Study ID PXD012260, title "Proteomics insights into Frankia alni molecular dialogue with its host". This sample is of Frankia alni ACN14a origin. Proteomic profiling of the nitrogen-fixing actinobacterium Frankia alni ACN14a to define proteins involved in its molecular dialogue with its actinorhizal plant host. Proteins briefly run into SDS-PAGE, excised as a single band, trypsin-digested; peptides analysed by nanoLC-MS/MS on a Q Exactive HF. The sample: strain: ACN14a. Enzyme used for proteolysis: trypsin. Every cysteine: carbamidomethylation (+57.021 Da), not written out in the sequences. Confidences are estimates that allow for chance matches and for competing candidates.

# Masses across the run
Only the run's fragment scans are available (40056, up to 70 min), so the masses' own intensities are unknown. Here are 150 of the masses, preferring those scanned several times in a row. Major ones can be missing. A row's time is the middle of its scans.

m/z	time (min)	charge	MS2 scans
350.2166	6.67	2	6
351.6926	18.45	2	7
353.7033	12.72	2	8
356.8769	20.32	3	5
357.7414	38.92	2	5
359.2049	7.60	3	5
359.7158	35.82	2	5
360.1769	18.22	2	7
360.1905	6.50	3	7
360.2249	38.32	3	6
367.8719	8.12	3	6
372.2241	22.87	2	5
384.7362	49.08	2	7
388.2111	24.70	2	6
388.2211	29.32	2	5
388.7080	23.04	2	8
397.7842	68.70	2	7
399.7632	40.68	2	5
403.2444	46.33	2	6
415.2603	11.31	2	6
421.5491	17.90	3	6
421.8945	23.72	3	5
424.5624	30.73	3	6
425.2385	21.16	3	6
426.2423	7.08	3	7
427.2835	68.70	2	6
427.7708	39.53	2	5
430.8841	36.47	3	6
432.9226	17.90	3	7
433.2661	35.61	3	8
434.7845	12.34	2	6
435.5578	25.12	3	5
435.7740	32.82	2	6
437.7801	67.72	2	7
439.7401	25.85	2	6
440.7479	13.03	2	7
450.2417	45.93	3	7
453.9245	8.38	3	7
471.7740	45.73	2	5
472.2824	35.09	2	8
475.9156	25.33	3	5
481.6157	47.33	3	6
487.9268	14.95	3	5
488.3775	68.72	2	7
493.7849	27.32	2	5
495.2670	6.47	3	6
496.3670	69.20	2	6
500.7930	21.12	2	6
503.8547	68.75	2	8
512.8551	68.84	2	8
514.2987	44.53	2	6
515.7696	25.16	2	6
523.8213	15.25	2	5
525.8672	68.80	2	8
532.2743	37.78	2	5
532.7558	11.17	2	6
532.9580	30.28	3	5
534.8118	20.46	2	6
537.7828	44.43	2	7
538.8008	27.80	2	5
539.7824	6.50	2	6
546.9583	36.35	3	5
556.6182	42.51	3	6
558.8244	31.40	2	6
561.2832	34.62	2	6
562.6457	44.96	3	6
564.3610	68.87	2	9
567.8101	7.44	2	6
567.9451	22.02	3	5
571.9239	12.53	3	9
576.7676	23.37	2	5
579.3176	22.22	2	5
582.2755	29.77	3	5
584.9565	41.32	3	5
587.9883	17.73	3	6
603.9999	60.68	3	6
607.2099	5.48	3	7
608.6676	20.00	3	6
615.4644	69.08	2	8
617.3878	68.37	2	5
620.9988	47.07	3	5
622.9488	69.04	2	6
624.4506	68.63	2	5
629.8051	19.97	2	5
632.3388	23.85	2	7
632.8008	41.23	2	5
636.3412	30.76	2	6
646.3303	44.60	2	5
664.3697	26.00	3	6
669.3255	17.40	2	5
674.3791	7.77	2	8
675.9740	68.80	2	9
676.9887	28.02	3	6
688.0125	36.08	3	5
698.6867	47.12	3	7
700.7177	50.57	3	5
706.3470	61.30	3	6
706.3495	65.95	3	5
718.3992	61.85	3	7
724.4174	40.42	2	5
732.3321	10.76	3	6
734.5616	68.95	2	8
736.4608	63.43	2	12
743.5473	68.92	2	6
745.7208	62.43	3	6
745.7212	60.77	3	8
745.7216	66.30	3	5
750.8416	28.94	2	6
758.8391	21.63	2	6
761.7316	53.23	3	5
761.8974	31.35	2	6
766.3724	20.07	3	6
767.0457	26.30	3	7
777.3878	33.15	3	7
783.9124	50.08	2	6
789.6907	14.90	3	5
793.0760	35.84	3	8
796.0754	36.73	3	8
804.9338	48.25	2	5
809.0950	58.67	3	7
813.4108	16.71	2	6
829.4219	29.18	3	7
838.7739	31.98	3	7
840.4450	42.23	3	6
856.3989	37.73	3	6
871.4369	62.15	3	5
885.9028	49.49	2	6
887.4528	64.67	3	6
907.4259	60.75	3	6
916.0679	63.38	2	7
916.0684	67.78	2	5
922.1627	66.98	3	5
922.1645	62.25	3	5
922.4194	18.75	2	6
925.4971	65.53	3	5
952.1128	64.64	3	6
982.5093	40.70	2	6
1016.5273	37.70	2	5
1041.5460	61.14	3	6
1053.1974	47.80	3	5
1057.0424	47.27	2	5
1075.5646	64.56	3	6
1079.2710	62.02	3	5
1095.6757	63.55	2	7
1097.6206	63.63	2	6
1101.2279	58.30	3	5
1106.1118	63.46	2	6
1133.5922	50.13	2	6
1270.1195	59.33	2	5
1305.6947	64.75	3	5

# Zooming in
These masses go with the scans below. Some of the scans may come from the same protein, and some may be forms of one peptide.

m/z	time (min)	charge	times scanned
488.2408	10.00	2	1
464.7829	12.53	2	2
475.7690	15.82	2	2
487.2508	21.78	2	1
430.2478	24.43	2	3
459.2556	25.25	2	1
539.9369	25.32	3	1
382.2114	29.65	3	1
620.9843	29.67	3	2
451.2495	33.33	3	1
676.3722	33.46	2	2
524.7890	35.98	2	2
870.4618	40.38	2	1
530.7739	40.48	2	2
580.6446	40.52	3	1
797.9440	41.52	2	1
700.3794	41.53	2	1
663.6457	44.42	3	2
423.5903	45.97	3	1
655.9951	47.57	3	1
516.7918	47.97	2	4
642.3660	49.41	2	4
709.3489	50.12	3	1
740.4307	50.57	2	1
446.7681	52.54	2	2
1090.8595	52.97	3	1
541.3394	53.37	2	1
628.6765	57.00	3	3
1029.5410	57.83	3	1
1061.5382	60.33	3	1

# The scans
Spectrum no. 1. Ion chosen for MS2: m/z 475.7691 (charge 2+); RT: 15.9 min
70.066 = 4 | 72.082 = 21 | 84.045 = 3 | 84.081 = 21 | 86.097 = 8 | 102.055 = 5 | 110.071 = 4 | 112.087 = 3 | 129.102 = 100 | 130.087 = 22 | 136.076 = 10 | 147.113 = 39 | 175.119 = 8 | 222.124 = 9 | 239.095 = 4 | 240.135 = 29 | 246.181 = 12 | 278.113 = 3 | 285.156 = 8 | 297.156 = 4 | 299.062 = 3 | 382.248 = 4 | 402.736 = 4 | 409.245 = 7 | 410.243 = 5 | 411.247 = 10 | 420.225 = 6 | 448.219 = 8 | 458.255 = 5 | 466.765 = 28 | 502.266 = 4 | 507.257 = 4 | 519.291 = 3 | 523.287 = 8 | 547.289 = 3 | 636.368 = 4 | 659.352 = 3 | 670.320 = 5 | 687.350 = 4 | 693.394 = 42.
Proposed peptide: EKGLNYVK (almost certain)
Protein: Succinate--CoA ligase [ADP-forming] subunit beta (sucC, Q0RRK0)
Ions assigned:
y(1)-H2O	129.102
y(6)	693.394
y(1)	147.113
b(2)-H2O	240.135
p-H2O 2+	466.765
y(1)-NH3	130.087
immonium K-NH3	84.081
immonium V	72.082
y(2)	246.181
immonium Y	136.076
y(7) 2+	411.247
y(4)	523.287
immonium L/I	86.097
internal-GLN	285.156
internal-GLNY	448.219
y(3)	409.245
a(1)	102.055
b(4)-H2O	410.243
y(7)-NH3 2+	402.736
b(6)-H2O	687.350
b(3)-H2O	297.156
y(5)	636.368
internal-NY	278.113
immonium E-H2O	84.045

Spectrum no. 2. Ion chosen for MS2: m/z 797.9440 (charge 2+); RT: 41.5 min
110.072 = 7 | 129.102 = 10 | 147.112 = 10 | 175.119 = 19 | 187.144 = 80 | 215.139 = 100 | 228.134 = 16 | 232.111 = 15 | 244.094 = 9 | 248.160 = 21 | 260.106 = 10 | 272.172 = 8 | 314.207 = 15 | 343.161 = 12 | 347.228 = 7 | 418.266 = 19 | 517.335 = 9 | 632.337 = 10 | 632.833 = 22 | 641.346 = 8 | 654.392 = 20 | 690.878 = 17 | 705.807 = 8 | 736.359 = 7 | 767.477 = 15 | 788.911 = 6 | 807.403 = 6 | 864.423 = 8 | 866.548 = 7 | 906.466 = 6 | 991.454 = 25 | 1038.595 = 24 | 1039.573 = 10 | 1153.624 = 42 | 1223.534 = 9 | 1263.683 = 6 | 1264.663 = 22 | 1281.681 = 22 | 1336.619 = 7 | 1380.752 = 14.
Proposed peptide: TLVQDGDVLHVAVTK (almost certain)
Protein: Trk system potassium uptake protein trkA (K(+)-uptake protein trkA) (FRAAL2085, Q0RP01)
Ions assigned:
b(2)	215.139
a(2)	187.144
y(11)	1153.624
y(10)	1038.595
y(12)-NH3	1264.663
y(12)-NH3 2+	632.833
y(12)	1281.681
y(2)	248.160
y(6)	654.392
y(4)	418.266
y(13) 2+	690.878
internal-VQ	228.134
b(3)	314.207
y(7)	767.477
y(13)	1380.752
internal-VQD	343.161
y(1)	147.112
y(12)-H2O 2+	632.337
y(1)-H2O	129.102
y(5)	517.335
internal-QD	244.094
y(12) 2+	641.346
immonium H	110.072
y(3)	347.228
y(8)	866.548
y(12)-H2O	1263.683

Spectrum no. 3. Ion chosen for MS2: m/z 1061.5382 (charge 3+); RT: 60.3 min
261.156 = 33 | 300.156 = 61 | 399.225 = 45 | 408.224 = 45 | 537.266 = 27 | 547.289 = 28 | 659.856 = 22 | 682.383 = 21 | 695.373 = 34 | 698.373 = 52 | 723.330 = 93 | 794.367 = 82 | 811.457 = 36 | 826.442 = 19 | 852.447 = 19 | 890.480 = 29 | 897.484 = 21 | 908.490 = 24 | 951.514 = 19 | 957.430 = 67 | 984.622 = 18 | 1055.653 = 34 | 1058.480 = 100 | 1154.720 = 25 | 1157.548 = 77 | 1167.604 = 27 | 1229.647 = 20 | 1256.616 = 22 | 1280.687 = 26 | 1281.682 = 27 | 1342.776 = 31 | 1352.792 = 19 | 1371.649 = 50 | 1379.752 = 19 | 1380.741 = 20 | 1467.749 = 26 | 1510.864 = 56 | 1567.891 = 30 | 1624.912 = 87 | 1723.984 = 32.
Proposed peptide: LEGEVGIIGNGAGLVMSTLDVVTYAGEEFGGK (almost certain)
Protein: Succinate--CoA ligase [ADP-forming] subunit beta (sucC, Q0RRK0)
Ions assigned:
y(10)	1058.480
y(7)	723.330
y(8)	794.367
y(11)	1157.548
y(9)	957.430
b(3)	300.156
b(7)	698.373
y(13)	1371.649
internal-EVGI	399.225
y(4)	408.224
b(8)	811.457
y(3)	261.156
b(13)	1167.604
y(5)	537.266
b(14) isotope	1281.682
b(14)	1280.687
y(12)	1256.616
b(15)	1379.752

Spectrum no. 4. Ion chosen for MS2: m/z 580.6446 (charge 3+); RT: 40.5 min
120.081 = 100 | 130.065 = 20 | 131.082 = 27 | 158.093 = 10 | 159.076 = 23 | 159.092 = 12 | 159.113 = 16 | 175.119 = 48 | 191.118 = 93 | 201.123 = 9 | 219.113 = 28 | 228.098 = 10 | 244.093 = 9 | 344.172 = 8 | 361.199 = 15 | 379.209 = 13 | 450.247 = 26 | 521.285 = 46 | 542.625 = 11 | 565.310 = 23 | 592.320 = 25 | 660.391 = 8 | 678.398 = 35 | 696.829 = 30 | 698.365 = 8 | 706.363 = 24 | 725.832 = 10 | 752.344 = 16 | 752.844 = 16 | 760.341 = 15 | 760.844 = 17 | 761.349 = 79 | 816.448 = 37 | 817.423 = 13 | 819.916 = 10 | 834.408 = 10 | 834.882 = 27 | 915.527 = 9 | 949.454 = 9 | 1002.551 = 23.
Proposed peptide: LGHSVAIIDQNAAAFGR (almost certain)
Protein: Trk system potassium uptake protein trkA (K(+)-uptake protein trkA) (FRAAL2085, Q0RP01)
Ions assigned:
immonium F	120.081
y(1)	175.119
y(5)	521.285
b(7)	678.398
y(4)	450.247
y(6)	592.320
y(7)	706.363
b(6)	565.310
y(3)-H2O	361.199
y(3)	379.209
y(1)-NH3	158.093
y(9)	949.454

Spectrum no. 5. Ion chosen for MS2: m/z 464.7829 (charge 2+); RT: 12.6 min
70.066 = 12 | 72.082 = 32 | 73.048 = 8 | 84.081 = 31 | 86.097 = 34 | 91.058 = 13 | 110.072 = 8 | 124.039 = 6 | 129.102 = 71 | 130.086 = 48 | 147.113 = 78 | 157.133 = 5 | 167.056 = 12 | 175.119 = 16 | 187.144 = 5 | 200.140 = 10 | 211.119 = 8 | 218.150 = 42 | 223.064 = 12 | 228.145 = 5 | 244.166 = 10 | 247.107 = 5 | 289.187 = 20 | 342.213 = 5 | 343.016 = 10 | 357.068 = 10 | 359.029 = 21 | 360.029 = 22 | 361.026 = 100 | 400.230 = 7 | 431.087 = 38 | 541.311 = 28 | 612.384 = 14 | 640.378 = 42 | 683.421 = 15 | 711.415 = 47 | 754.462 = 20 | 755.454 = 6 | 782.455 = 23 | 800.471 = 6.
Proposed peptide: AREIAVAAK (almost certain)
Protein: Succinate--CoA ligase [ADP-forming] subunit beta (sucC, Q0RRK0)
Ions assigned:
y(1)	147.113
y(1)-H2O	129.102
y(1)-NH3	130.086
b(7)	711.415
b(6)	640.378
y(2)	218.150
immonium L/I	86.097
immonium V	72.082
immonium K-NH3	84.081
b(5)	541.311
b(8)	782.455
a(8)	754.462
y(3)	289.187
a(7)	683.421
a(6)	612.384
y(2)-H2O	200.140
b(2)-NH3	211.119
b(2)	228.145

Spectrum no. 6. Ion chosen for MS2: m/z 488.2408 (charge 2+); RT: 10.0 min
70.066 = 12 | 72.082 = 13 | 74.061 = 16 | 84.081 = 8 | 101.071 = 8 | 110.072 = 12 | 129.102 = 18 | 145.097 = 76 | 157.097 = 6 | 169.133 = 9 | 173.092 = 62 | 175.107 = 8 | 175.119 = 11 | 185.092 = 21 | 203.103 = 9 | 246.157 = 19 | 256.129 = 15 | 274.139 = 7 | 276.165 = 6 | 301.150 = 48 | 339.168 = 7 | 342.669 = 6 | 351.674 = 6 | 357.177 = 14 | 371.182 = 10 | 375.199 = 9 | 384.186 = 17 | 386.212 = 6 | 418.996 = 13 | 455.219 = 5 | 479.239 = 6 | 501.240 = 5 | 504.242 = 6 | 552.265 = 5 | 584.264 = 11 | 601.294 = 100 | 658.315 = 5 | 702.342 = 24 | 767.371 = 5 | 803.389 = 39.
Proposed peptide: TATTPEEAR (almost certain)
Protein: Succinate--CoA ligase [ADP-forming] subunit beta (sucC, Q0RRK0)
Ions assigned:
a(2)	145.097
b(2)	173.092
y(5) 2+	301.150
y(7)	803.389
y(6)	702.342
internal-TT-H2O	185.092
y(2)	246.157
a(1)	74.061
b(3)-H2O	256.129
b(4)-H2O	357.177
immonium P	70.066
y(5)-NH3	584.264
y(1)	175.119
y(3)	375.199
internal-TT	203.103
internal-TT-CO	175.107
b(3)	274.139
y(6) 2+	351.674
y(6)-H2O 2+	342.669
p-H2O 2+	479.239
y(4)	504.242

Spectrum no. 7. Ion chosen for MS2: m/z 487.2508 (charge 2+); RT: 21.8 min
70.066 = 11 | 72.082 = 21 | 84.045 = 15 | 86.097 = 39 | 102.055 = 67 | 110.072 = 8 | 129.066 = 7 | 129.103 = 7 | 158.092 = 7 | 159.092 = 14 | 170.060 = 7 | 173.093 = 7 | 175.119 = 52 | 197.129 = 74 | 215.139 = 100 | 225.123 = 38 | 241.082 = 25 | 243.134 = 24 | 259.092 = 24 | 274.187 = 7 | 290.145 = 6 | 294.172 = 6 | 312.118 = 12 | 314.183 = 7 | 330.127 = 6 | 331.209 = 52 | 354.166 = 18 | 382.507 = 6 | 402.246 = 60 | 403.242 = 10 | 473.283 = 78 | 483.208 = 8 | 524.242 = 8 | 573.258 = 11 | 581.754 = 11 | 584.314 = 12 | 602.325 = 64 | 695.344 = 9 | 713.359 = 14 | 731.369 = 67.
Proposed peptide: ELEEAAGVR (almost certain)
Protein: Trk system potassium uptake protein trkA (K(+)-uptake protein trkA) (FRAAL2085, Q0RP01)
Ions assigned:
a(2)	215.139
y(5)	473.283
y(7)	731.369
a(1)	102.055
y(6)	602.325
y(4)	402.246
y(1)	175.119
y(3)	331.209
immonium L/I	86.097
b(2)-H2O	225.123
internal-EE-H2O	241.082
b(2)	243.134
internal-EE	259.092
immonium V	72.082
b(3)-H2O	354.166
immonium E-H2O	84.045
y(7)-H2O	713.359
y(6)-H2O	584.314
internal-EEA-H2O	312.118
b(4)-H2O	483.208
y(2)	274.187
y(1)-NH3	158.092
y(3)-NH3	314.183
internal-AG	129.066
internal-EEA	330.127

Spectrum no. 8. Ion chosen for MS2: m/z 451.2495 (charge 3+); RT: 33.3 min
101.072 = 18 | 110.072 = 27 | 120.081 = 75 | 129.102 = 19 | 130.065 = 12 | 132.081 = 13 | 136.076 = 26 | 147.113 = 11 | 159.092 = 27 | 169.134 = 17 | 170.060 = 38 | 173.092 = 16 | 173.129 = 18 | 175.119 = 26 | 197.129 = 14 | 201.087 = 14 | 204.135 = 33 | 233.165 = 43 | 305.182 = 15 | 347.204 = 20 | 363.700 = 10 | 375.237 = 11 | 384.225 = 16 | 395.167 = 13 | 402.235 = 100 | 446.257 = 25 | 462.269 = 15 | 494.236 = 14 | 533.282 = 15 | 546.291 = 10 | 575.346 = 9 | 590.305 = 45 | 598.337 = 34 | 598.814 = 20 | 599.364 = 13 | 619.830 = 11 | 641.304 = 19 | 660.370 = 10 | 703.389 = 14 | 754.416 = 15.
Proposed peptide: LFAEHGVPVPTGK (almost certain)
Protein: Succinate--CoA ligase [ADP-forming] subunit beta (sucC, Q0RRK0)
Ions assigned:
y(4)	402.235
immonium F	120.081
a(2)	233.165
y(2)	204.135
immonium H	110.072
y(9) 2+	446.257
y(1)-H2O	129.102
internal-VP-CO	169.134
y(4)-H2O	384.225
internal-AE-CO	173.092
y(3)	305.182
internal-VP	197.129
internal-AE	201.087
internal-AEHG	395.167
y(12) 2+	619.830
y(1)	147.113
y(11) 2+	546.291

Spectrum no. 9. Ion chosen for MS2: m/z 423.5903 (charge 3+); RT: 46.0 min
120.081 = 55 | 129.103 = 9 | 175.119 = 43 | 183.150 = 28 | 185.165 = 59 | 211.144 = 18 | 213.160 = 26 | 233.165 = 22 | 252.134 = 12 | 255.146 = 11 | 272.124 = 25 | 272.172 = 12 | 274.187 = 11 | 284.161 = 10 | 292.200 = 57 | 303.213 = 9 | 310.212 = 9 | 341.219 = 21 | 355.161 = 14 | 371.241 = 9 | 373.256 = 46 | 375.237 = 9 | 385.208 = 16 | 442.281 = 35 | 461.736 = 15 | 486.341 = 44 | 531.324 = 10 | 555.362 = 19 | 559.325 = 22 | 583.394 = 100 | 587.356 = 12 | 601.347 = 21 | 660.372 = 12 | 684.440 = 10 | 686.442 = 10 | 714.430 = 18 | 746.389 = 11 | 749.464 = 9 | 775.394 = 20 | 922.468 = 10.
Proposed peptide: IVGDVTTPLVVR (almost certain)
Protein: Succinate--CoA ligase [ADP-forming] subunit beta (sucC, Q0RRK0)
Ions assigned:
y(5)	583.394
a(2)	185.165
y(5) 2+	292.200
y(3)	373.256
y(4)	486.341
y(1)	175.119
internal-PL-CO	183.150
b(2)	213.160
internal-VGD	272.124
internal-PL	211.144
b(4)	385.208
y(2)	274.187
y(6)	684.440
internal-PLV	310.212
Apparently also in the isolation window: VRPTFLLAVPR (3+), giving y(2) 272.172, y(3) 371.241, y(4) 442.281, y(5) 555.362, b(5) 601.347, b(6) 714.430

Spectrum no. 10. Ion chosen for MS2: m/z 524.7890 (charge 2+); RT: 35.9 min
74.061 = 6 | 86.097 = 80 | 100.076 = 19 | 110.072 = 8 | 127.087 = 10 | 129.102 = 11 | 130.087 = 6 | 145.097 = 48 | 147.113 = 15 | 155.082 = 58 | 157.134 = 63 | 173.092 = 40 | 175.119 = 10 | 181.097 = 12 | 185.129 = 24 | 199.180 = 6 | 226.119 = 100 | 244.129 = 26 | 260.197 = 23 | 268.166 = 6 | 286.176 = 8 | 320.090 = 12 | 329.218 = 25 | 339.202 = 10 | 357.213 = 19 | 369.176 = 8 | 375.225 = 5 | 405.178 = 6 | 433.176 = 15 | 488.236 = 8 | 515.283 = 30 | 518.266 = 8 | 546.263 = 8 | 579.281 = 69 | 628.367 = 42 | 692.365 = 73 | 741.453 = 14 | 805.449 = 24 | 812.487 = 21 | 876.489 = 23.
Proposed peptide: ATAILGM(ox)DIK (almost certain)
Protein: Succinate--CoA ligase [ADP-forming] subunit beta (sucC, Q0RRK0)
Ions assigned:
b(3)-H2O	226.119
immonium L/I	86.097
y(6)	692.365
y(5)	579.281
internal-AI-CO	157.134
b(2)-H2O	155.082
a(2)	145.097
y(6)-CH4SO	628.367
b(2)	173.092
y(5)-CH4SO	515.283
b(3)	244.129
a(4)	329.218
internal-AI	185.129
y(7)	805.449
y(2)	260.197
y(8)	876.489
y(8)-CH4SO	812.487
b(4)	357.213
internal-LGM(ox)D	433.176
y(1)	147.113
y(7)-CH4SO	741.453
internal-GM(ox)D	320.090
y(1)-H2O	129.102
b(4)-H2O	339.202
internal-TAI	286.176
y(1)-NH3	130.087
internal-TAI-H2O	268.166
immonium T	74.061
y(3)	375.225

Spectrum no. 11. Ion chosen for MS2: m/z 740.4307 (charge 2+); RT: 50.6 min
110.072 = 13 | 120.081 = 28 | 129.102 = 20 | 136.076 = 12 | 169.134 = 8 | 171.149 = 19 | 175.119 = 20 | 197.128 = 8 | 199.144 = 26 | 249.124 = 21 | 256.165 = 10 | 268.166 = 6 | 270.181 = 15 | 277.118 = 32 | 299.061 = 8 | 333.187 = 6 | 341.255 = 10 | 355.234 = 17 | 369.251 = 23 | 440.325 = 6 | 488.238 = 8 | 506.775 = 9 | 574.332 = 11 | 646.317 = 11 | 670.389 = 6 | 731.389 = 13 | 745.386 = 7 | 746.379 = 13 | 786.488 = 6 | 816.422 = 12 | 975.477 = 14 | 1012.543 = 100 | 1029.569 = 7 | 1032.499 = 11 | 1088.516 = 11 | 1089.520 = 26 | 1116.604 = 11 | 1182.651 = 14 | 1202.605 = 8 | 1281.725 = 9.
Proposed peptide: VVVGLPVAVTSAPDR (almost certain)
Protein: Monooxygenase (FRAAL5377, Q0REU5)
Ions assigned:
y(10)	1012.543
b(2)	199.144
internal-VVGL	369.251
y(1)	175.119
a(2)	171.149
b(4)	355.234
internal-VGL	270.181
y(12)	1182.651
y(8)	816.422
y(6)	646.317
internal-VVG	256.165
y(10) 2+	506.775
y(13)	1281.725
y(7)	745.386
internal-GLP	268.166
Apparently also in the isolation window: FEIGGPMGDAGLTGR (2+), giving b(2) 277.118, y(3) 333.187, y(6) 574.332, y(8) 746.379, y(12) 1088.516

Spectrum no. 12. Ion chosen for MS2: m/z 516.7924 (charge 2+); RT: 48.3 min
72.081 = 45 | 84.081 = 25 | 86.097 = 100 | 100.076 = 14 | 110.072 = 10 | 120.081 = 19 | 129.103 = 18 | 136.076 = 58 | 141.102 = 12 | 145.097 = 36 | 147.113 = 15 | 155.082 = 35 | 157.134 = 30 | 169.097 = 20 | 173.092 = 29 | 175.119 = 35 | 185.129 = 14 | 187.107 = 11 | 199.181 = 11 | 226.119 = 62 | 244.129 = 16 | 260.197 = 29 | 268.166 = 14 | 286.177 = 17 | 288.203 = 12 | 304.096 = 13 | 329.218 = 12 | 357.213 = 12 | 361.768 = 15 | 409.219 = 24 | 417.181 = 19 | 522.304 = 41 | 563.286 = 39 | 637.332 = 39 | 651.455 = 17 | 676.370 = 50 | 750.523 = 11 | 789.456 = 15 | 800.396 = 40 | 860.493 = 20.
Relative to scan 10, this peptide measures about 15.99 Da lighter. The peaks in common include scan 10's b(2), b(3), b(4), y(1) and y(2). Shifted by that mass: scan 10's y(5) to 563.286, y(6) to 676.370, y(7) to 789.456, y(8) to 860.493.
Proposed peptide: ATAILGMDIK (almost certain)
Protein: Succinate--CoA ligase [ADP-forming] subunit beta (sucC, Q0RRK0)
Ions assigned:
immonium L/I	86.097
b(3)-H2O	226.119
y(6)	676.370
y(5)	563.286
a(2)	145.097
b(2)-H2O	155.082
internal-AI-CO	157.134
y(2)	260.197
b(2)	173.092
immonium K-NH3	84.081
y(8)	860.493
internal-LGMD	417.181
y(1)-H2O	129.103
internal-TAI	286.177
b(3)	244.129
y(7)	789.456
y(1)	147.113
internal-AI	185.129
internal-TAI-H2O	268.166
internal-GMD	304.096
a(4)	329.218
b(4)	357.213
Apparently also in the isolation window: KKLIPAVYDLFSR (3+), giving y(1) 175.119, y(3) 409.219, y(4) 522.304, y(5) 637.332, b(6) 651.455, b(7) 750.523, y(6) 800.396

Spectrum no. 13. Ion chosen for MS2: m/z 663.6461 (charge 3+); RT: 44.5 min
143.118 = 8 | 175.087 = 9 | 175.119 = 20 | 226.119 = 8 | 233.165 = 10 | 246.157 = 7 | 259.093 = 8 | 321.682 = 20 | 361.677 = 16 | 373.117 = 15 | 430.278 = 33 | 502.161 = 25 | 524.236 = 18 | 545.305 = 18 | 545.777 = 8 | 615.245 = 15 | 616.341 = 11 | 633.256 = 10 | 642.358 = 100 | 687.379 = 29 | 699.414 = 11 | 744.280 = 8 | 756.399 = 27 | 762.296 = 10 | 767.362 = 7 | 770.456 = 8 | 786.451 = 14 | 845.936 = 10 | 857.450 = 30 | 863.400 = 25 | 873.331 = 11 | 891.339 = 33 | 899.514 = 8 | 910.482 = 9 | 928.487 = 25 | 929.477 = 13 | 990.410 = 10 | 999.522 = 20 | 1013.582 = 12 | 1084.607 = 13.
Proposed peptide: EGGM(ox)EIEEVAATNPDALAR (almost certain)
Protein: Succinate--CoA ligase [ADP-forming] subunit beta (sucC, Q0RRK0)
Ions assigned:
y(6)	642.358
b(8)	891.339
y(4)	430.278
y(8)	857.450
y(7)	756.399
b(5)-H2O	502.161
y(9)	928.487
y(6) 2+	321.682
y(1)	175.119
y(10)	999.522
y(5)	545.305
b(4)-H2O	373.117
b(6)-H2O	615.245
b(8)-H2O	873.331
b(9)	990.410
b(6)	633.256
b(7)	762.296
y(9)-H2O	910.482
internal-EE	259.093
y(2)	246.157

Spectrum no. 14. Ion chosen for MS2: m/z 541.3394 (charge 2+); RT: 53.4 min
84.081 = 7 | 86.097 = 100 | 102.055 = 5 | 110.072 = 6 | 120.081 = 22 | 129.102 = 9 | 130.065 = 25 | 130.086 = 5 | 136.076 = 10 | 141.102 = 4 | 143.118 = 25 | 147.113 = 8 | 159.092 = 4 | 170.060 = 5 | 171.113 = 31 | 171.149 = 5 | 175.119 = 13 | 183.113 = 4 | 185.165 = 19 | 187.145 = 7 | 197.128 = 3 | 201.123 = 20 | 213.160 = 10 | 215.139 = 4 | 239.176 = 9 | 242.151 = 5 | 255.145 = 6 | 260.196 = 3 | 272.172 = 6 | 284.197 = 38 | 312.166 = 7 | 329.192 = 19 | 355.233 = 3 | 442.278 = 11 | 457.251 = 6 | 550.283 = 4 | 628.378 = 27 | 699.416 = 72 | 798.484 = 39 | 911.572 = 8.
Proposed peptide: GLLVASVLGPR (almost certain)
Protein: Oxidoreductase (FRAAL6309, Q0RC95)
Ions assigned:
immonium L/I	86.097
y(7)	699.416
y(8)	798.484
b(3)	284.197
b(2)	171.113
y(6)	628.378
a(2)	143.118
y(3)	329.192
internal-LV-CO	185.165
y(1)	175.119
y(4)	442.278
internal-LV	213.160
y(9)	911.572
y(3)-NH3	312.166
y(2)-NH3	255.145
y(2)	272.172

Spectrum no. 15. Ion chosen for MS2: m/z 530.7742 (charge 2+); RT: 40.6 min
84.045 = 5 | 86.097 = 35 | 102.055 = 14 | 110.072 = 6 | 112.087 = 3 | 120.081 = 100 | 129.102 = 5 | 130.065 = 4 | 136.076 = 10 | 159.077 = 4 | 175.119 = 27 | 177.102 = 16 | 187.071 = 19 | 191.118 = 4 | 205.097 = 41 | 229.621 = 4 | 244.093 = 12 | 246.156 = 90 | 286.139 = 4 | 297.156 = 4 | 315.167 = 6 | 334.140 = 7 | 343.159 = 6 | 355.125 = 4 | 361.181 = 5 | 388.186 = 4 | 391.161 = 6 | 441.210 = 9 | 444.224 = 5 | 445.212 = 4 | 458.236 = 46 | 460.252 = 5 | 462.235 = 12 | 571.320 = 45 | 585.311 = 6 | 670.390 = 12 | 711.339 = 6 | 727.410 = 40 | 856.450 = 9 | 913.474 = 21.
Proposed peptide: FGEGVLPDAR (almost certain)
Protein: Trk system potassium uptake protein trkA (K(+)-uptake protein trkA) (FRAAL2085, Q0RP01)
Ions assigned:
immonium F	120.081
y(2)	246.156
y(4)	458.236
y(5)	571.320
b(2)	205.097
y(7)	727.410
immonium L/I	86.097
y(1)	175.119
y(9)	913.474
internal-GE	187.071
a(2)	177.102
immonium E	102.055
y(6)	670.390
internal-GEG	244.093
y(4)-NH3	441.210
y(8)	856.450
b(3)	334.140
b(4)	391.161
internal-GEGV	343.159
immonium E-H2O	84.045
y(3)	361.181
internal-GE-CO	159.077
internal-EGV	286.139
immonium R-NH3	112.087

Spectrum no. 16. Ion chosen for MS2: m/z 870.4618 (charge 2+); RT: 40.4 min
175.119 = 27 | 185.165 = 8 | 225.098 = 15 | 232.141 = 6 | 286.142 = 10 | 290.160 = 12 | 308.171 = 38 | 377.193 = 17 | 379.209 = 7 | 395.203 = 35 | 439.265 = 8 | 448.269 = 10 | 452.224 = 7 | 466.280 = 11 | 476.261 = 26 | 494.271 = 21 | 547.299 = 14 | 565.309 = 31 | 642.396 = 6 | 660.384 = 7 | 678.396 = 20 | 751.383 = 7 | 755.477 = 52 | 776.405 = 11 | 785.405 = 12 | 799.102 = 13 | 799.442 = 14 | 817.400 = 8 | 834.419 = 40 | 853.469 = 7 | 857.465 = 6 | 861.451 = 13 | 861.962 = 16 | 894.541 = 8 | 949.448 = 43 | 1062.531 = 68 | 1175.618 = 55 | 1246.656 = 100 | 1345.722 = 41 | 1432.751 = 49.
The same neutral mass as scan 4, at another charge and at about the same time. Recurring here: that scan's b(6), b(7), y(1), y(3) and y(9).
Proposed peptide: LGHSVAIIDQNAAAFGR (almost certain)
Protein: Trk system potassium uptake protein trkA (K(+)-uptake protein trkA) (FRAAL2085, Q0RP01)
Ions assigned:
y(12)	1246.656
y(10)	1062.531
y(11)	1175.618
y(14)	1432.751
y(9)	949.448
y(13)	1345.722
y(8)	834.419
b(3)	308.171
b(4)	395.203
b(6)	565.309
y(1)	175.119
b(5)-H2O	476.261
b(5)	494.271
b(7)	678.396
b(4)-H2O	377.193
internal-HS	225.098
b(6)-H2O	547.299
p-H2O 2+	861.451
b(3)-H2O	290.160
y(15) 2+	785.405
a(5)	466.280
y(15)-H2O 2+	776.405
y(8)-NH3	817.400
b(7)-H2O	660.384
y(3)	379.209
y(2)	232.141

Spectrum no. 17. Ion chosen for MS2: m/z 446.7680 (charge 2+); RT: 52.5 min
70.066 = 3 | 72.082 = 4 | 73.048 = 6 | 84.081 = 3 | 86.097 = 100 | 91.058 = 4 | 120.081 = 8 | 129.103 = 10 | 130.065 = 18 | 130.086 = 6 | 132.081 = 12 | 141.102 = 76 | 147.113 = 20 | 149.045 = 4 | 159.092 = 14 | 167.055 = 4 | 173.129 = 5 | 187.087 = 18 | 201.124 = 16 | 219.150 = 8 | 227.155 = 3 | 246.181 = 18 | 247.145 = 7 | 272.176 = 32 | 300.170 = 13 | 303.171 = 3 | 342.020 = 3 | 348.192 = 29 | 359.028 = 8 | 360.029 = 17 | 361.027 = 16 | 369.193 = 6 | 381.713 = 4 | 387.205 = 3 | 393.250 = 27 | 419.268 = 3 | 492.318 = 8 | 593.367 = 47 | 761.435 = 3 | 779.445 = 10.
Proposed peptide: LWTVFVK (almost certain)
Protein: Succinate--CoA ligase [ADP-forming] subunit beta (sucC, Q0RRK0)
Ions assigned:
immonium L/I	86.097
y(5)	593.367
a(2)	272.176
internal-TVF	348.192
y(3)	393.250
y(1)	147.113
y(2)	246.181
internal-TV	201.124
immonium W	159.092
b(2)	300.170
y(1)-H2O	129.103
y(6)	779.445
immonium F	120.081
y(4)	492.318
internal-VF-CO	219.150
internal-VF	247.145
y(1)-NH3	130.086
internal-WTV-H2O	369.193
internal-TV-CO	173.129
immonium V	72.082
y(6)-NH3 2+	381.713
immonium K-NH3	84.081
internal-WTV	387.205
y(6)-H2O	761.435

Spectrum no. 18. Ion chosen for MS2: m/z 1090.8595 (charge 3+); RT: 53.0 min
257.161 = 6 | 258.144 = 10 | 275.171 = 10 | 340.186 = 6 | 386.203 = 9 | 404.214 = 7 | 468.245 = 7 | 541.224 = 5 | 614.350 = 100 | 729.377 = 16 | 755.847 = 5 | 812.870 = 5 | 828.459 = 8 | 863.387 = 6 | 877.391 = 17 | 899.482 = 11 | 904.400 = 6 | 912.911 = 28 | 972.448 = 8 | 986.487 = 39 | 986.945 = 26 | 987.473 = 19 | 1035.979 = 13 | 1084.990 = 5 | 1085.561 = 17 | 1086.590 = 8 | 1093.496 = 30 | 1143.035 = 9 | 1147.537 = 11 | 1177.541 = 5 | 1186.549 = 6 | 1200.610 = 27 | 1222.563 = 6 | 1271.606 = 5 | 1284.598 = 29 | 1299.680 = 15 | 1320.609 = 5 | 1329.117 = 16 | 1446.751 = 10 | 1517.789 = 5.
Proposed peptide: VSLDENADFRHPENEAFVDVSAVDPLEQK (almost certain)
Protein: Succinate--CoA ligase [ADP-forming] subunit beta (sucC, Q0RRK0)
Ions assigned:
y(5)	614.350
b(19) 2+	1093.496
b(11)	1284.598
b(16) 2+	912.911
y(11)	1200.610
b(15) 2+	877.391
b(24) 2+	1329.117
y(6)	729.377
y(12)	1299.680
b(18) 2+	1035.979
b(10)	1147.537
y(8)	899.482
y(2)	275.171
y(2)-NH3	258.144
y(13)	1446.751
y(3)-H2O	386.203
b(20) 2+	1143.035
internal-PLEQ	468.245
y(3)	404.214
internal-PLE	340.186
b(21) 2+	1186.549
y(2)-H2O	257.161
b(16)-NH3 2+	904.400
b(14) 2+	812.870
b(23) 2+	1271.606
b(13) 2+	755.847
b(24)-NH3 2+	1320.609
y(14)	1517.789
b(19)-NH3 2+	1084.990
internal-PENEA	541.224
b(21)-H2O 2+	1177.541

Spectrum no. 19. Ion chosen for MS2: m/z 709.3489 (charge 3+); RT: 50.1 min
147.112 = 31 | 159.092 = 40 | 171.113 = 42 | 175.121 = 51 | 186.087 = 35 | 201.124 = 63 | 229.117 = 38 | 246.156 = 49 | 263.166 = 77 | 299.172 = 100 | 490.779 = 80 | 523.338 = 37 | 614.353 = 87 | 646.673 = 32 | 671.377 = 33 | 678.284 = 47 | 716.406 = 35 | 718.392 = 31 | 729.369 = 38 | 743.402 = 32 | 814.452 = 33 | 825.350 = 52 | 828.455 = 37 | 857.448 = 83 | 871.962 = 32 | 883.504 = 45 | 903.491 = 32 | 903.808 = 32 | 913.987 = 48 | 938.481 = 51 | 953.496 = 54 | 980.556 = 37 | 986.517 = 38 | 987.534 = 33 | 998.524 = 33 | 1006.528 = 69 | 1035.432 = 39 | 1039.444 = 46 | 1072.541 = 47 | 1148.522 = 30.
Proposed peptide: HPENEAFVDVSAVDPLEQK at M+2 (highly likely)
Protein: Succinate--CoA ligase [ADP-forming] subunit beta (sucC, Q0RRK0)
Ions assigned:
y(5)-NH3 2+	299.172
y(5)	614.353
b(7)	825.350
b(6)	678.284
b(9)	1039.444
y(9)	986.517
y(6)	729.369
y(7)	828.455
y(1)	147.112

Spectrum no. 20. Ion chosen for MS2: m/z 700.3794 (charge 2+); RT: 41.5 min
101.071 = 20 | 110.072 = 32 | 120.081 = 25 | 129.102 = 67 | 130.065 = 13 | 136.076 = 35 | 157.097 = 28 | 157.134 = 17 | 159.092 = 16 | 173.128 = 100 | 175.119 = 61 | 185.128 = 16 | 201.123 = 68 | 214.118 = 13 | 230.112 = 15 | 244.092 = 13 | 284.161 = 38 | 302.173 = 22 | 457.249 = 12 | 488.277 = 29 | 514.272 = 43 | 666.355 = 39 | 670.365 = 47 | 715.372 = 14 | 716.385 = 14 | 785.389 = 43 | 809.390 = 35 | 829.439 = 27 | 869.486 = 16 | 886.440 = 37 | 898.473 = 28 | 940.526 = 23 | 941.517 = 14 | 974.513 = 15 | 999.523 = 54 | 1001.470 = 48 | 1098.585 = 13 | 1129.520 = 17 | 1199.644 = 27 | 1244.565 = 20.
Proposed peptide: TVTVTLDGVGGPAGR (almost certain)
Protein: Oxidoreductase (FRAAL6309, Q0RC95)
Ions assigned:
a(2)	173.128
b(2)	201.123
y(1)	175.119
y(11)	999.523
y(8)	670.365
y(9)	785.389
y(6)	514.272
b(3)-H2O	284.161
y(10)	898.473
y(13)	1199.644
b(3)	302.173
y(12)	1098.585
internal-GVG	214.118
y(5)	457.249
Apparently also in the isolation window: GVDGADGYSAFSVR (2+), giving b(2) 157.097, y(6) 666.355, y(8) 886.440, y(9) 1001.470, y(11) 1129.520

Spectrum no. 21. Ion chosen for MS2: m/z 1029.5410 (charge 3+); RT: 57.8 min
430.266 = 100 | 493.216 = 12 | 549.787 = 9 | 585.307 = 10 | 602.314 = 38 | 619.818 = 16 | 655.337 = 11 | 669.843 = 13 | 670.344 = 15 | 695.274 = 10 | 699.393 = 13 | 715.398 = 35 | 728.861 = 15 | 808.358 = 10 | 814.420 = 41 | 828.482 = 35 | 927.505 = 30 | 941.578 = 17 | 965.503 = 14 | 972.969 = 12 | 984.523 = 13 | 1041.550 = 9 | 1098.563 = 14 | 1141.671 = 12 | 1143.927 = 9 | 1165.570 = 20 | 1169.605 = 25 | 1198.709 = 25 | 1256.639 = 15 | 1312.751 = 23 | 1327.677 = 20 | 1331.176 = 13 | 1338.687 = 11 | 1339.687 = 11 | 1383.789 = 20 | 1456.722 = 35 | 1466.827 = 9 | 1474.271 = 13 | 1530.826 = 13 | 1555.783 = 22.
Proposed peptide: RPANFLDIGGGASAEVM(ox)ANGLSIILGDPSVK at M+1 (almost certain)
Protein: Succinate--CoA ligase [ADP-forming] subunit beta (sucC, Q0RRK0)
Ions assigned:
y(4)	430.266
b(7)	814.420
y(6)	602.314
b(15)	1456.722
y(7)	715.398
y(8)	828.482
b(8)	927.505
b(12)	1169.605
y(12)	1198.709
y(13)	1312.751
b(16)	1555.783
y(14)	1383.789
b(14)	1327.677
y(9)	941.578
b(13)-H2O 2+	619.818
b(15) 2+	728.861
b(13)	1256.639
b(11)	1098.563
y(15)	1530.826
b(9)	984.523
b(6)	699.393
b(20) 2+	972.969
y(11)	1141.671
b(14)-H2O 2+	655.337
b(12) 2+	585.307
b(11) 2+	549.787
y(15)-CH4SO	1466.827
b(10)	1041.550

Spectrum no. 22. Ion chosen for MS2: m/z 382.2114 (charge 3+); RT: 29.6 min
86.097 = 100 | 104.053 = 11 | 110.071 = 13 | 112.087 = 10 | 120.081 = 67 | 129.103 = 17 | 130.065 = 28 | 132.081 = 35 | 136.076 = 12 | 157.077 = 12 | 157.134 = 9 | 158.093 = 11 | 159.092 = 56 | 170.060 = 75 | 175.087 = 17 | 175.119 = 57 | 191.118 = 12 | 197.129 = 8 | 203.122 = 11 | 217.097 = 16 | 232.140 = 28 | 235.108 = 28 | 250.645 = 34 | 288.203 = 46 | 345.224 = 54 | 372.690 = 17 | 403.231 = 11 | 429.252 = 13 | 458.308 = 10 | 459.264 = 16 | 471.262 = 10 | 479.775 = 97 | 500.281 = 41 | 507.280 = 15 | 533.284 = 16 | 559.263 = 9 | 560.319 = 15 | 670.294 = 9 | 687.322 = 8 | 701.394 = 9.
Proposed peptide: WTRDQILGR (almost certain)
Protein: Trk system potassium uptake protein trkA (K(+)-uptake protein trkA) (FRAAL2085, Q0RP01)
Ions assigned:
immonium L/I	86.097
y(8) 2+	479.775
y(1)	175.119
immonium W	159.092
y(3)	345.224
y(2)	232.140
y(7) 2+	429.252
y(1)-NH3	158.093
y(4)	458.308
y(8)-NH3 2+	471.262
immonium R-NH3	112.087
b(5)-NH3	670.294
b(4)	559.263
y(6)	701.394
b(5)	687.322

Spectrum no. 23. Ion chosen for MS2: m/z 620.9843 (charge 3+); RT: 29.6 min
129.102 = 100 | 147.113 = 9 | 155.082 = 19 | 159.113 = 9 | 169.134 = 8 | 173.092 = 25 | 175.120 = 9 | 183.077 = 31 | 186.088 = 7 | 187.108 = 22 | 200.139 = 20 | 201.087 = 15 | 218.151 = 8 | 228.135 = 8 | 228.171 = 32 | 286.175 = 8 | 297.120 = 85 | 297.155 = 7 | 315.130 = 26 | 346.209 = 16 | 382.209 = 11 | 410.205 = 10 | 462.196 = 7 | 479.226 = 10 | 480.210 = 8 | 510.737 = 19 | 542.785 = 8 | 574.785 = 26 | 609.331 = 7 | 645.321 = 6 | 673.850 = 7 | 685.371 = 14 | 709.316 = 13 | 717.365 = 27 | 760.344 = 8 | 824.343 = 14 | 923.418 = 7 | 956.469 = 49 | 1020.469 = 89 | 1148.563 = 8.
Proposed peptide: EANLSVVKPVDTM(ox)DGAAK (almost certain)
Protein: Succinate--CoA ligase [ADP-forming] subunit beta (sucC, Q0RRK0)
Ions assigned:
y(1)-H2O	129.102
y(10)	1020.469
b(3)-H2O	297.120
y(10)-CH4SO	956.469
internal-VK	228.171
b(2)-H2O	183.077
y(14) 2+	717.365
y(11) 2+	574.785
b(3)	315.130
a(2)	173.092
internal-SV	187.108
y(2)-H2O	200.139
y(10) 2+	510.737
y(4)	346.209
b(2)	201.087
y(8)	824.343
y(14)-CH4SO 2+	685.371
y(7)	709.316
b(4)-H2O	410.205
y(1)	147.113
internal-SV-CO	159.113
y(11)	1148.563
y(2)	218.151
internal-NL	228.135
internal-SVV	286.175
y(11)-CH4SO 2+	542.785
y(8)-CH4SO	760.344
y(9)	923.418
internal-AN	186.088
y(13) 2+	673.850
y(7)-CH4SO	645.321

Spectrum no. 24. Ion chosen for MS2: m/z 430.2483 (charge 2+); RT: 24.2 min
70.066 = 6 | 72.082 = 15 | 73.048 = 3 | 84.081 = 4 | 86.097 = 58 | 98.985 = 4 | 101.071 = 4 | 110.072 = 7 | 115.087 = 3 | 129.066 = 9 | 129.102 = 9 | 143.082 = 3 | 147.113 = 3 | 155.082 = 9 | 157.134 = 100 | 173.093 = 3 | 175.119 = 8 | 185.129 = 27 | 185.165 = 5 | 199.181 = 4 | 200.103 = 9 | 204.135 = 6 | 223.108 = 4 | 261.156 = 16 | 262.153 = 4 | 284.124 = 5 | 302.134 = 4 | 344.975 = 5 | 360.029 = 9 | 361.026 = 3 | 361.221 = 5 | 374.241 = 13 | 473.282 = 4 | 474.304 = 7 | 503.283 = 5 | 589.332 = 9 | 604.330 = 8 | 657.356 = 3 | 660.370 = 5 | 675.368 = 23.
Proposed peptide: AIATELGGK (almost certain)
Protein: Succinate--CoA ligase [ADP-forming] subunit beta (sucC, Q0RRK0)
Ions assigned:
a(2)	157.134
immonium L/I	86.097
b(2)	185.129
y(7)	675.368
y(3)	261.156
y(4)	374.241
y(1)-H2O	129.102
internal-AT-H2O	155.082
y(6)	604.330
y(2)	204.135
internal-ATE-H2O	284.124
y(5)	503.283
internal-ATE	302.134
immonium K-NH3	84.081
y(1)	147.113
y(7)-H2O	657.356
internal-AT	173.093
Apparently also in the isolation window: AGAADLVSR (2+), giving b(2) 129.066, y(1) 175.119, b(3) 200.103, y(2) 262.153, y(3) 361.221, y(4) 474.304, y(5) 589.332, y(6) 660.370

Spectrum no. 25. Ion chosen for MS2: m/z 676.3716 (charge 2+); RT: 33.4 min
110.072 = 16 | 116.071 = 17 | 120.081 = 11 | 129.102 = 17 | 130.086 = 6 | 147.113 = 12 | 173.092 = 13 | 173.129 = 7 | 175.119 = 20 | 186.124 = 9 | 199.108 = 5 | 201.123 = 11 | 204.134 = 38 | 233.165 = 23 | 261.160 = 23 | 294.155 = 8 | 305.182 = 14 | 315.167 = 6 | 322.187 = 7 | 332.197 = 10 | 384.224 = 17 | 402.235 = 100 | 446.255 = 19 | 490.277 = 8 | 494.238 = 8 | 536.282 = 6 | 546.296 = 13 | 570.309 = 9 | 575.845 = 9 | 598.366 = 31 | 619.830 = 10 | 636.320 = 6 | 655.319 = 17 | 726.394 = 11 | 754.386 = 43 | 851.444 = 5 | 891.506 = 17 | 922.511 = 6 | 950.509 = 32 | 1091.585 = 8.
The same neutral mass as scan 8, at another charge and at about the same time. Shared peaks include that scan's y(1), y(2), y(3), y(4), y(9) 2+, y(11) 2+ and y(12) 2+.
Proposed peptide: LFAEHGVPVPTGK (almost certain)
Protein: Succinate--CoA ligase [ADP-forming] subunit beta (sucC, Q0RRK0)
Ions assigned:
y(4)	402.235
b(7)	754.386
y(2)	204.134
b(9)	950.509
a(2)	233.165
b(2)	261.160
y(9) 2+	446.255
y(1)-H2O	129.102
y(4)-H2O	384.224
y(9)	891.506
b(6)	655.319
immonium H	110.072
y(3)	305.182
y(11) 2+	546.296
y(1)	147.113
immonium F	120.081
a(7)	726.394
b(3)	332.197
y(12) 2+	619.830
y(2)-H2O	186.124
y(11)	1091.585
internal-HGV	294.155
a(9)	922.511
y(1)-NH3	130.086
internal-PT	199.108
b(8)	851.444

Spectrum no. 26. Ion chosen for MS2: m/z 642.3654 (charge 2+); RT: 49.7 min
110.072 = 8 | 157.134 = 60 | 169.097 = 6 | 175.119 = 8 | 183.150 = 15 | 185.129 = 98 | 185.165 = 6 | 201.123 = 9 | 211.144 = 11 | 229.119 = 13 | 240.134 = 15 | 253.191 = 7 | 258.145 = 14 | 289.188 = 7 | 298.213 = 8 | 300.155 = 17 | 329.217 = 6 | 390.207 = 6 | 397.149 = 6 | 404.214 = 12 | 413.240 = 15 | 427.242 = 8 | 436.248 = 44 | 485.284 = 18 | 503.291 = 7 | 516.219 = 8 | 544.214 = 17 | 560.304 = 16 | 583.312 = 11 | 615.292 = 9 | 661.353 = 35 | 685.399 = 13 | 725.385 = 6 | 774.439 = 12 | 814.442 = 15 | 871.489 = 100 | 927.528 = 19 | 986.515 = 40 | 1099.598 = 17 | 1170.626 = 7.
Proposed peptide: IAIDPLTGVDAAK (almost certain)
Protein: Succinate--CoA ligase [ADP-forming] subunit beta (sucC, Q0RRK0)
Ions assigned:
y(9)	871.489
b(2)	185.129
a(2)	157.134
y(9) 2+	436.248
y(10)	986.515
y(7)	661.353
internal-AID	300.155
y(11)	1099.598
y(6)	560.304
b(4)	413.240
internal-PL-CO	183.150
internal-ID	229.119
y(8)	774.439
y(4)	404.214
internal-PLTGVD	583.312
internal-PL	211.144
y(2)-NH3	201.123
b(3)	298.213
y(9)-H2O 2+	427.242
y(12)	1170.626
y(3)	289.188
Apparently also in the isolation window: VSAVLESLPGVGR (2+), giving y(1) 175.119, b(3) 258.145, y(5) 485.284, y(7) 685.399, y(8) 814.442, y(9) 927.528

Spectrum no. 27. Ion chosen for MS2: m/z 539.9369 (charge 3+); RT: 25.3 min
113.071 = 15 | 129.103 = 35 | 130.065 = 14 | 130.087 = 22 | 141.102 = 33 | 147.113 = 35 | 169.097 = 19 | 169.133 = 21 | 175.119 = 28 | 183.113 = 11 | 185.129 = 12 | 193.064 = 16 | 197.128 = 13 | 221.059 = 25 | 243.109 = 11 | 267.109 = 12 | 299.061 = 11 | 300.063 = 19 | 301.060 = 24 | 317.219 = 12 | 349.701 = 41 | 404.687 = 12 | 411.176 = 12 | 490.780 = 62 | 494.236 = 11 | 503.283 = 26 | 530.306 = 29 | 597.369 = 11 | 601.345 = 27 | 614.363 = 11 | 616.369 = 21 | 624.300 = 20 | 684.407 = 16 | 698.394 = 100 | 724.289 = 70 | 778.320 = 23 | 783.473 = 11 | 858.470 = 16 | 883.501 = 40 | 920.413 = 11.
Proposed peptide: HEQVDDPVPAAGQVR (almost certain)
Protein: Oxidoreductase (FRAAL6309, Q0RC95)
Ions assigned:
y(7)	698.394
b(6)	724.289
y(7) 2+	349.701
y(5)	530.306
y(1)	175.119
y(6)	601.345
b(7) 2+	411.176
b(2)	267.109
b(4)	494.236
b(8)	920.413

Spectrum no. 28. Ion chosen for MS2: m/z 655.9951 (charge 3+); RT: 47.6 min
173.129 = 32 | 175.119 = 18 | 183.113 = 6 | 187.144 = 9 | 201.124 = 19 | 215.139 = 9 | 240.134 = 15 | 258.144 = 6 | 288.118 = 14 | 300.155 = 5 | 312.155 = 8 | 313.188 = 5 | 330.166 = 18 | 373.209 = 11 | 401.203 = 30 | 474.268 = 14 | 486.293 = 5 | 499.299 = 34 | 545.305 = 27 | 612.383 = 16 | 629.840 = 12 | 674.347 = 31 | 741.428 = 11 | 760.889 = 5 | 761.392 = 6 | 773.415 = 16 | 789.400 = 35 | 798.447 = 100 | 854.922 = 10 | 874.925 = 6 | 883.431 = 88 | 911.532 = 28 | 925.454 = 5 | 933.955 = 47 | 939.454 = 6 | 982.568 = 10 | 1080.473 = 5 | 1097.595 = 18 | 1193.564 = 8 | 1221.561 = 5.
Proposed peptide: VTGMGFDRDTLVEAGIER (almost certain)
Protein: Trk system potassium uptake protein trkA (K(+)-uptake protein trkA) (FRAAL2085, Q0RP01)
Ions assigned:
y(16) 2+	883.431
y(17) 2+	933.955
y(14) 2+	789.400
a(2)	173.129
y(6)	674.347
y(5)	545.305
b(2)	201.124
y(1)	175.119
y(7)	773.415
b(3)-H2O	240.134
y(4)	474.268
y(11) 2+	629.840
y(15) 2+	854.922
b(11)	1193.564
b(3)	258.144
y(16)-NH3 2+	874.925
y(13) 2+ isotope	761.392
b(2)-H2O	183.113
internal-VEA	300.155
y(13) 2+	760.889
b(10)	1080.473
Apparently also in the isolation window: LTDAIGEIPGVAR (2+), giving b(2) 215.139, b(3) 330.166, b(4) 401.203, y(5) 499.299, y(6) 612.383, y(7) 741.428, y(8) 798.447, y(9) 911.532, y(10) 982.568, y(11) 1097.595

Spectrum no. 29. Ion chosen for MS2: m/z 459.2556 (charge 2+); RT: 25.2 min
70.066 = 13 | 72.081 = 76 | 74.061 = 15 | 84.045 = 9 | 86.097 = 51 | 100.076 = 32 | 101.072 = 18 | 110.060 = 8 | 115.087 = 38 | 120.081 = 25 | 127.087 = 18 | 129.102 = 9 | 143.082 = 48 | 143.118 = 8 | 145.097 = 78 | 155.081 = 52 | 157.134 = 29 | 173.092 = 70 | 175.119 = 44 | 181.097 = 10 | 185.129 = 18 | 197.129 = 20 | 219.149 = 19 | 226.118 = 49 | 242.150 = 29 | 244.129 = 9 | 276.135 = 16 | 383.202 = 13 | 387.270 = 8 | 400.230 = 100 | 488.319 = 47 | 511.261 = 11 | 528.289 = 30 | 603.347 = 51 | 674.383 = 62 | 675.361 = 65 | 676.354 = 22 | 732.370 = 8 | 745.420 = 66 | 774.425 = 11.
Proposed peptide: ATAADTVLR (almost certain)
Protein: Trk system potassium uptake protein trkA (K(+)-uptake protein trkA) (FRAAL2085, Q0RP01)
Ions assigned:
a(2)	145.097
immonium V	72.081
b(2)	173.092
y(7)	745.420
y(6)	674.383
b(2)-H2O	155.081
y(5)	603.347
immonium L/I	86.097
b(3)-H2O	226.118
y(4)	488.319
y(1)	175.119
immonium T	74.061
b(3)	244.129
y(3)	387.270
Apparently also in the isolation window: AAVFQPGAR (2+), giving b(2) 143.082, b(3) 242.150, y(4) 400.230, y(5) 528.289, y(6) 675.361, y(7) 774.425

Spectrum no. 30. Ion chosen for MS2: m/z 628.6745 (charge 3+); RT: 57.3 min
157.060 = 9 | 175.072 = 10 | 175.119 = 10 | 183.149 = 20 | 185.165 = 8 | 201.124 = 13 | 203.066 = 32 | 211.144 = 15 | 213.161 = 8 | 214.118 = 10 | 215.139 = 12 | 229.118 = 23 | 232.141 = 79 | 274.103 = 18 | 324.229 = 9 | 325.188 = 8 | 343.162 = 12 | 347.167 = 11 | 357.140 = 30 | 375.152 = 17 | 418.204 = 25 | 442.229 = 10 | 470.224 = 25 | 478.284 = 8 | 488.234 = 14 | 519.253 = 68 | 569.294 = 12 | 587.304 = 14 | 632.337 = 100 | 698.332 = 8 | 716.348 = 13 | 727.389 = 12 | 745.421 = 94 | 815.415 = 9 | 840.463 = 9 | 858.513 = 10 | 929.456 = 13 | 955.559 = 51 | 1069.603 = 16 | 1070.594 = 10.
Proposed peptide: SDATLVEVNPLILTADGR (almost certain)
Protein: Succinate--CoA ligase [ADP-forming] subunit beta (sucC, Q0RRK0)
Ions assigned:
y(6)	632.337
y(7)	745.421
y(2)	232.141
y(5)	519.253
y(9)	955.559
b(2)	203.066
b(4)-H2O	357.140
b(5)-H2O	470.224
y(4)	418.204
internal-VE	229.118
internal-PL-CO	183.149
b(3)	274.103
b(4)	375.152
y(10)	1069.603
internal-PL	211.144
b(6)	587.304
b(5)	488.234
b(9)	929.456
b(7)	716.348
internal-VE-CO	201.124
b(6)-H2O	569.294
internal-TL	215.139
internal-EVN	343.162
y(3)	347.167
y(8)	858.513
y(1)	175.119
a(2)	175.072
internal-VEVN	442.229
internal-VN	214.118
b(8)	815.415
internal-PLI	324.229
y(9) 2+	478.284
b(7)-H2O	698.332
internal-LV	213.161
internal-NPL	325.188
internal-LV-CO	185.165

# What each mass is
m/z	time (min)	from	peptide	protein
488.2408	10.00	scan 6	TATTPEEAR	sucC
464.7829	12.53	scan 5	AREIAVAAK	sucC
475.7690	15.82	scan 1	EKGLNYVK	sucC
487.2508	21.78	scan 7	ELEEAAGVR	Trk system potassium uptake protein trkA (K(+)-uptake protein trkA) (Q0RP01)
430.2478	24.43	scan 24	AIATELGGK	sucC
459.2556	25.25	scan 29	ATAADTVLR	Trk system potassium uptake protein trkA (K(+)-uptake protein trkA) (Q0RP01)
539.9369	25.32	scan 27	HEQVDDPVPAAGQVR	Oxidoreductase (Q0RC95)
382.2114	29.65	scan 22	WTRDQILGR	Trk system potassium uptake protein trkA (K(+)-uptake protein trkA) (Q0RP01)
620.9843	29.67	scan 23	EANLSVVKPVDTM(ox)DGAAK	sucC
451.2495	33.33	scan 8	LFAEHGVPVPTGK	sucC
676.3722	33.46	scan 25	LFAEHGVPVPTGK	sucC
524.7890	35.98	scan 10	ATAILGM(ox)DIK	sucC
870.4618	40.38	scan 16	LGHSVAIIDQNAAAFGR	Trk system potassium uptake protein trkA (K(+)-uptake protein trkA) (Q0RP01)
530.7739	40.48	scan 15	FGEGVLPDAR	Trk system potassium uptake protein trkA (K(+)-uptake protein trkA) (Q0RP01)
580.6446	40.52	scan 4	LGHSVAIIDQNAAAFGR	Trk system potassium uptake protein trkA (K(+)-uptake protein trkA) (Q0RP01)
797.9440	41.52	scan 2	TLVQDGDVLHVAVTK	Trk system potassium uptake protein trkA (K(+)-uptake protein trkA) (Q0RP01)
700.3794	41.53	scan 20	TVTVTLDGVGGPAGR	Oxidoreductase (Q0RC95)
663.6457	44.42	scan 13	EGGM(ox)EIEEVAATNPDALAR	sucC
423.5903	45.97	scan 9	IVGDVTTPLVVR	sucC
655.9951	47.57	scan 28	VTGMGFDRDTLVEAGIER	Trk system potassium uptake protein trkA (K(+)-uptake protein trkA) (Q0RP01)
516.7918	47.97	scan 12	ATAILGMDIK	sucC
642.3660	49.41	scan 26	IAIDPLTGVDAAK	sucC
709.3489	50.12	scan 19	HPENEAFVDVSAVDPLEQK at M+2	sucC
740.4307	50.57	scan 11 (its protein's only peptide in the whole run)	VVVGLPVAVTSAPDR	Monooxygenase (Q0REU5) (rests on one peptide)
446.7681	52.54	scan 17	LWTVFVK	sucC
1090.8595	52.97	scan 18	VSLDENADFRHPENEAFVDVSAVDPLEQK	sucC
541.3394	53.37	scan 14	GLLVASVLGPR	Oxidoreductase (Q0RC95)
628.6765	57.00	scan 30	SDATLVEVNPLILTADGR	sucC
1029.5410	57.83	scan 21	RPANFLDIGGGASAEVM(ox)ANGLSIILGDPSVK at M+1	sucC
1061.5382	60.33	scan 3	LEGEVGIIGNGAGLVMSTLDVVTYAGEEFGGK	sucC

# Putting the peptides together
- Scans 1, 3, 5, 6, 8, 9, 10, 12, 13, 17, 18, 19, 21, 23, 24, 25, 26 and 30: 16 peptides of Succinate--CoA ligase [ADP-forming] subunit beta (sucC, Q0RRK0). These scans cover residues 28-58, 89-98, 137-177, 193-217, 225-253, 256-326, 352-363 and 378-395 of its 405 residues.
- Scans 2, 4, 7, 15, 16, 22, 28 and 29: 7 peptides of Trk system potassium uptake protein trkA (K(+)-uptake protein trkA) (FRAAL2085, Q0RP01). These scans cover residues 37-53, 63-80, 136-144, 179-187, 194-218 and 221-229 of its 235 residues.
- Scans 14, 20 and 27: 3 peptides of Oxidoreductase (FRAAL6309, Q0RC95). These scans cover residues 17-31, 212-226 and 260-270 of its 326 residues.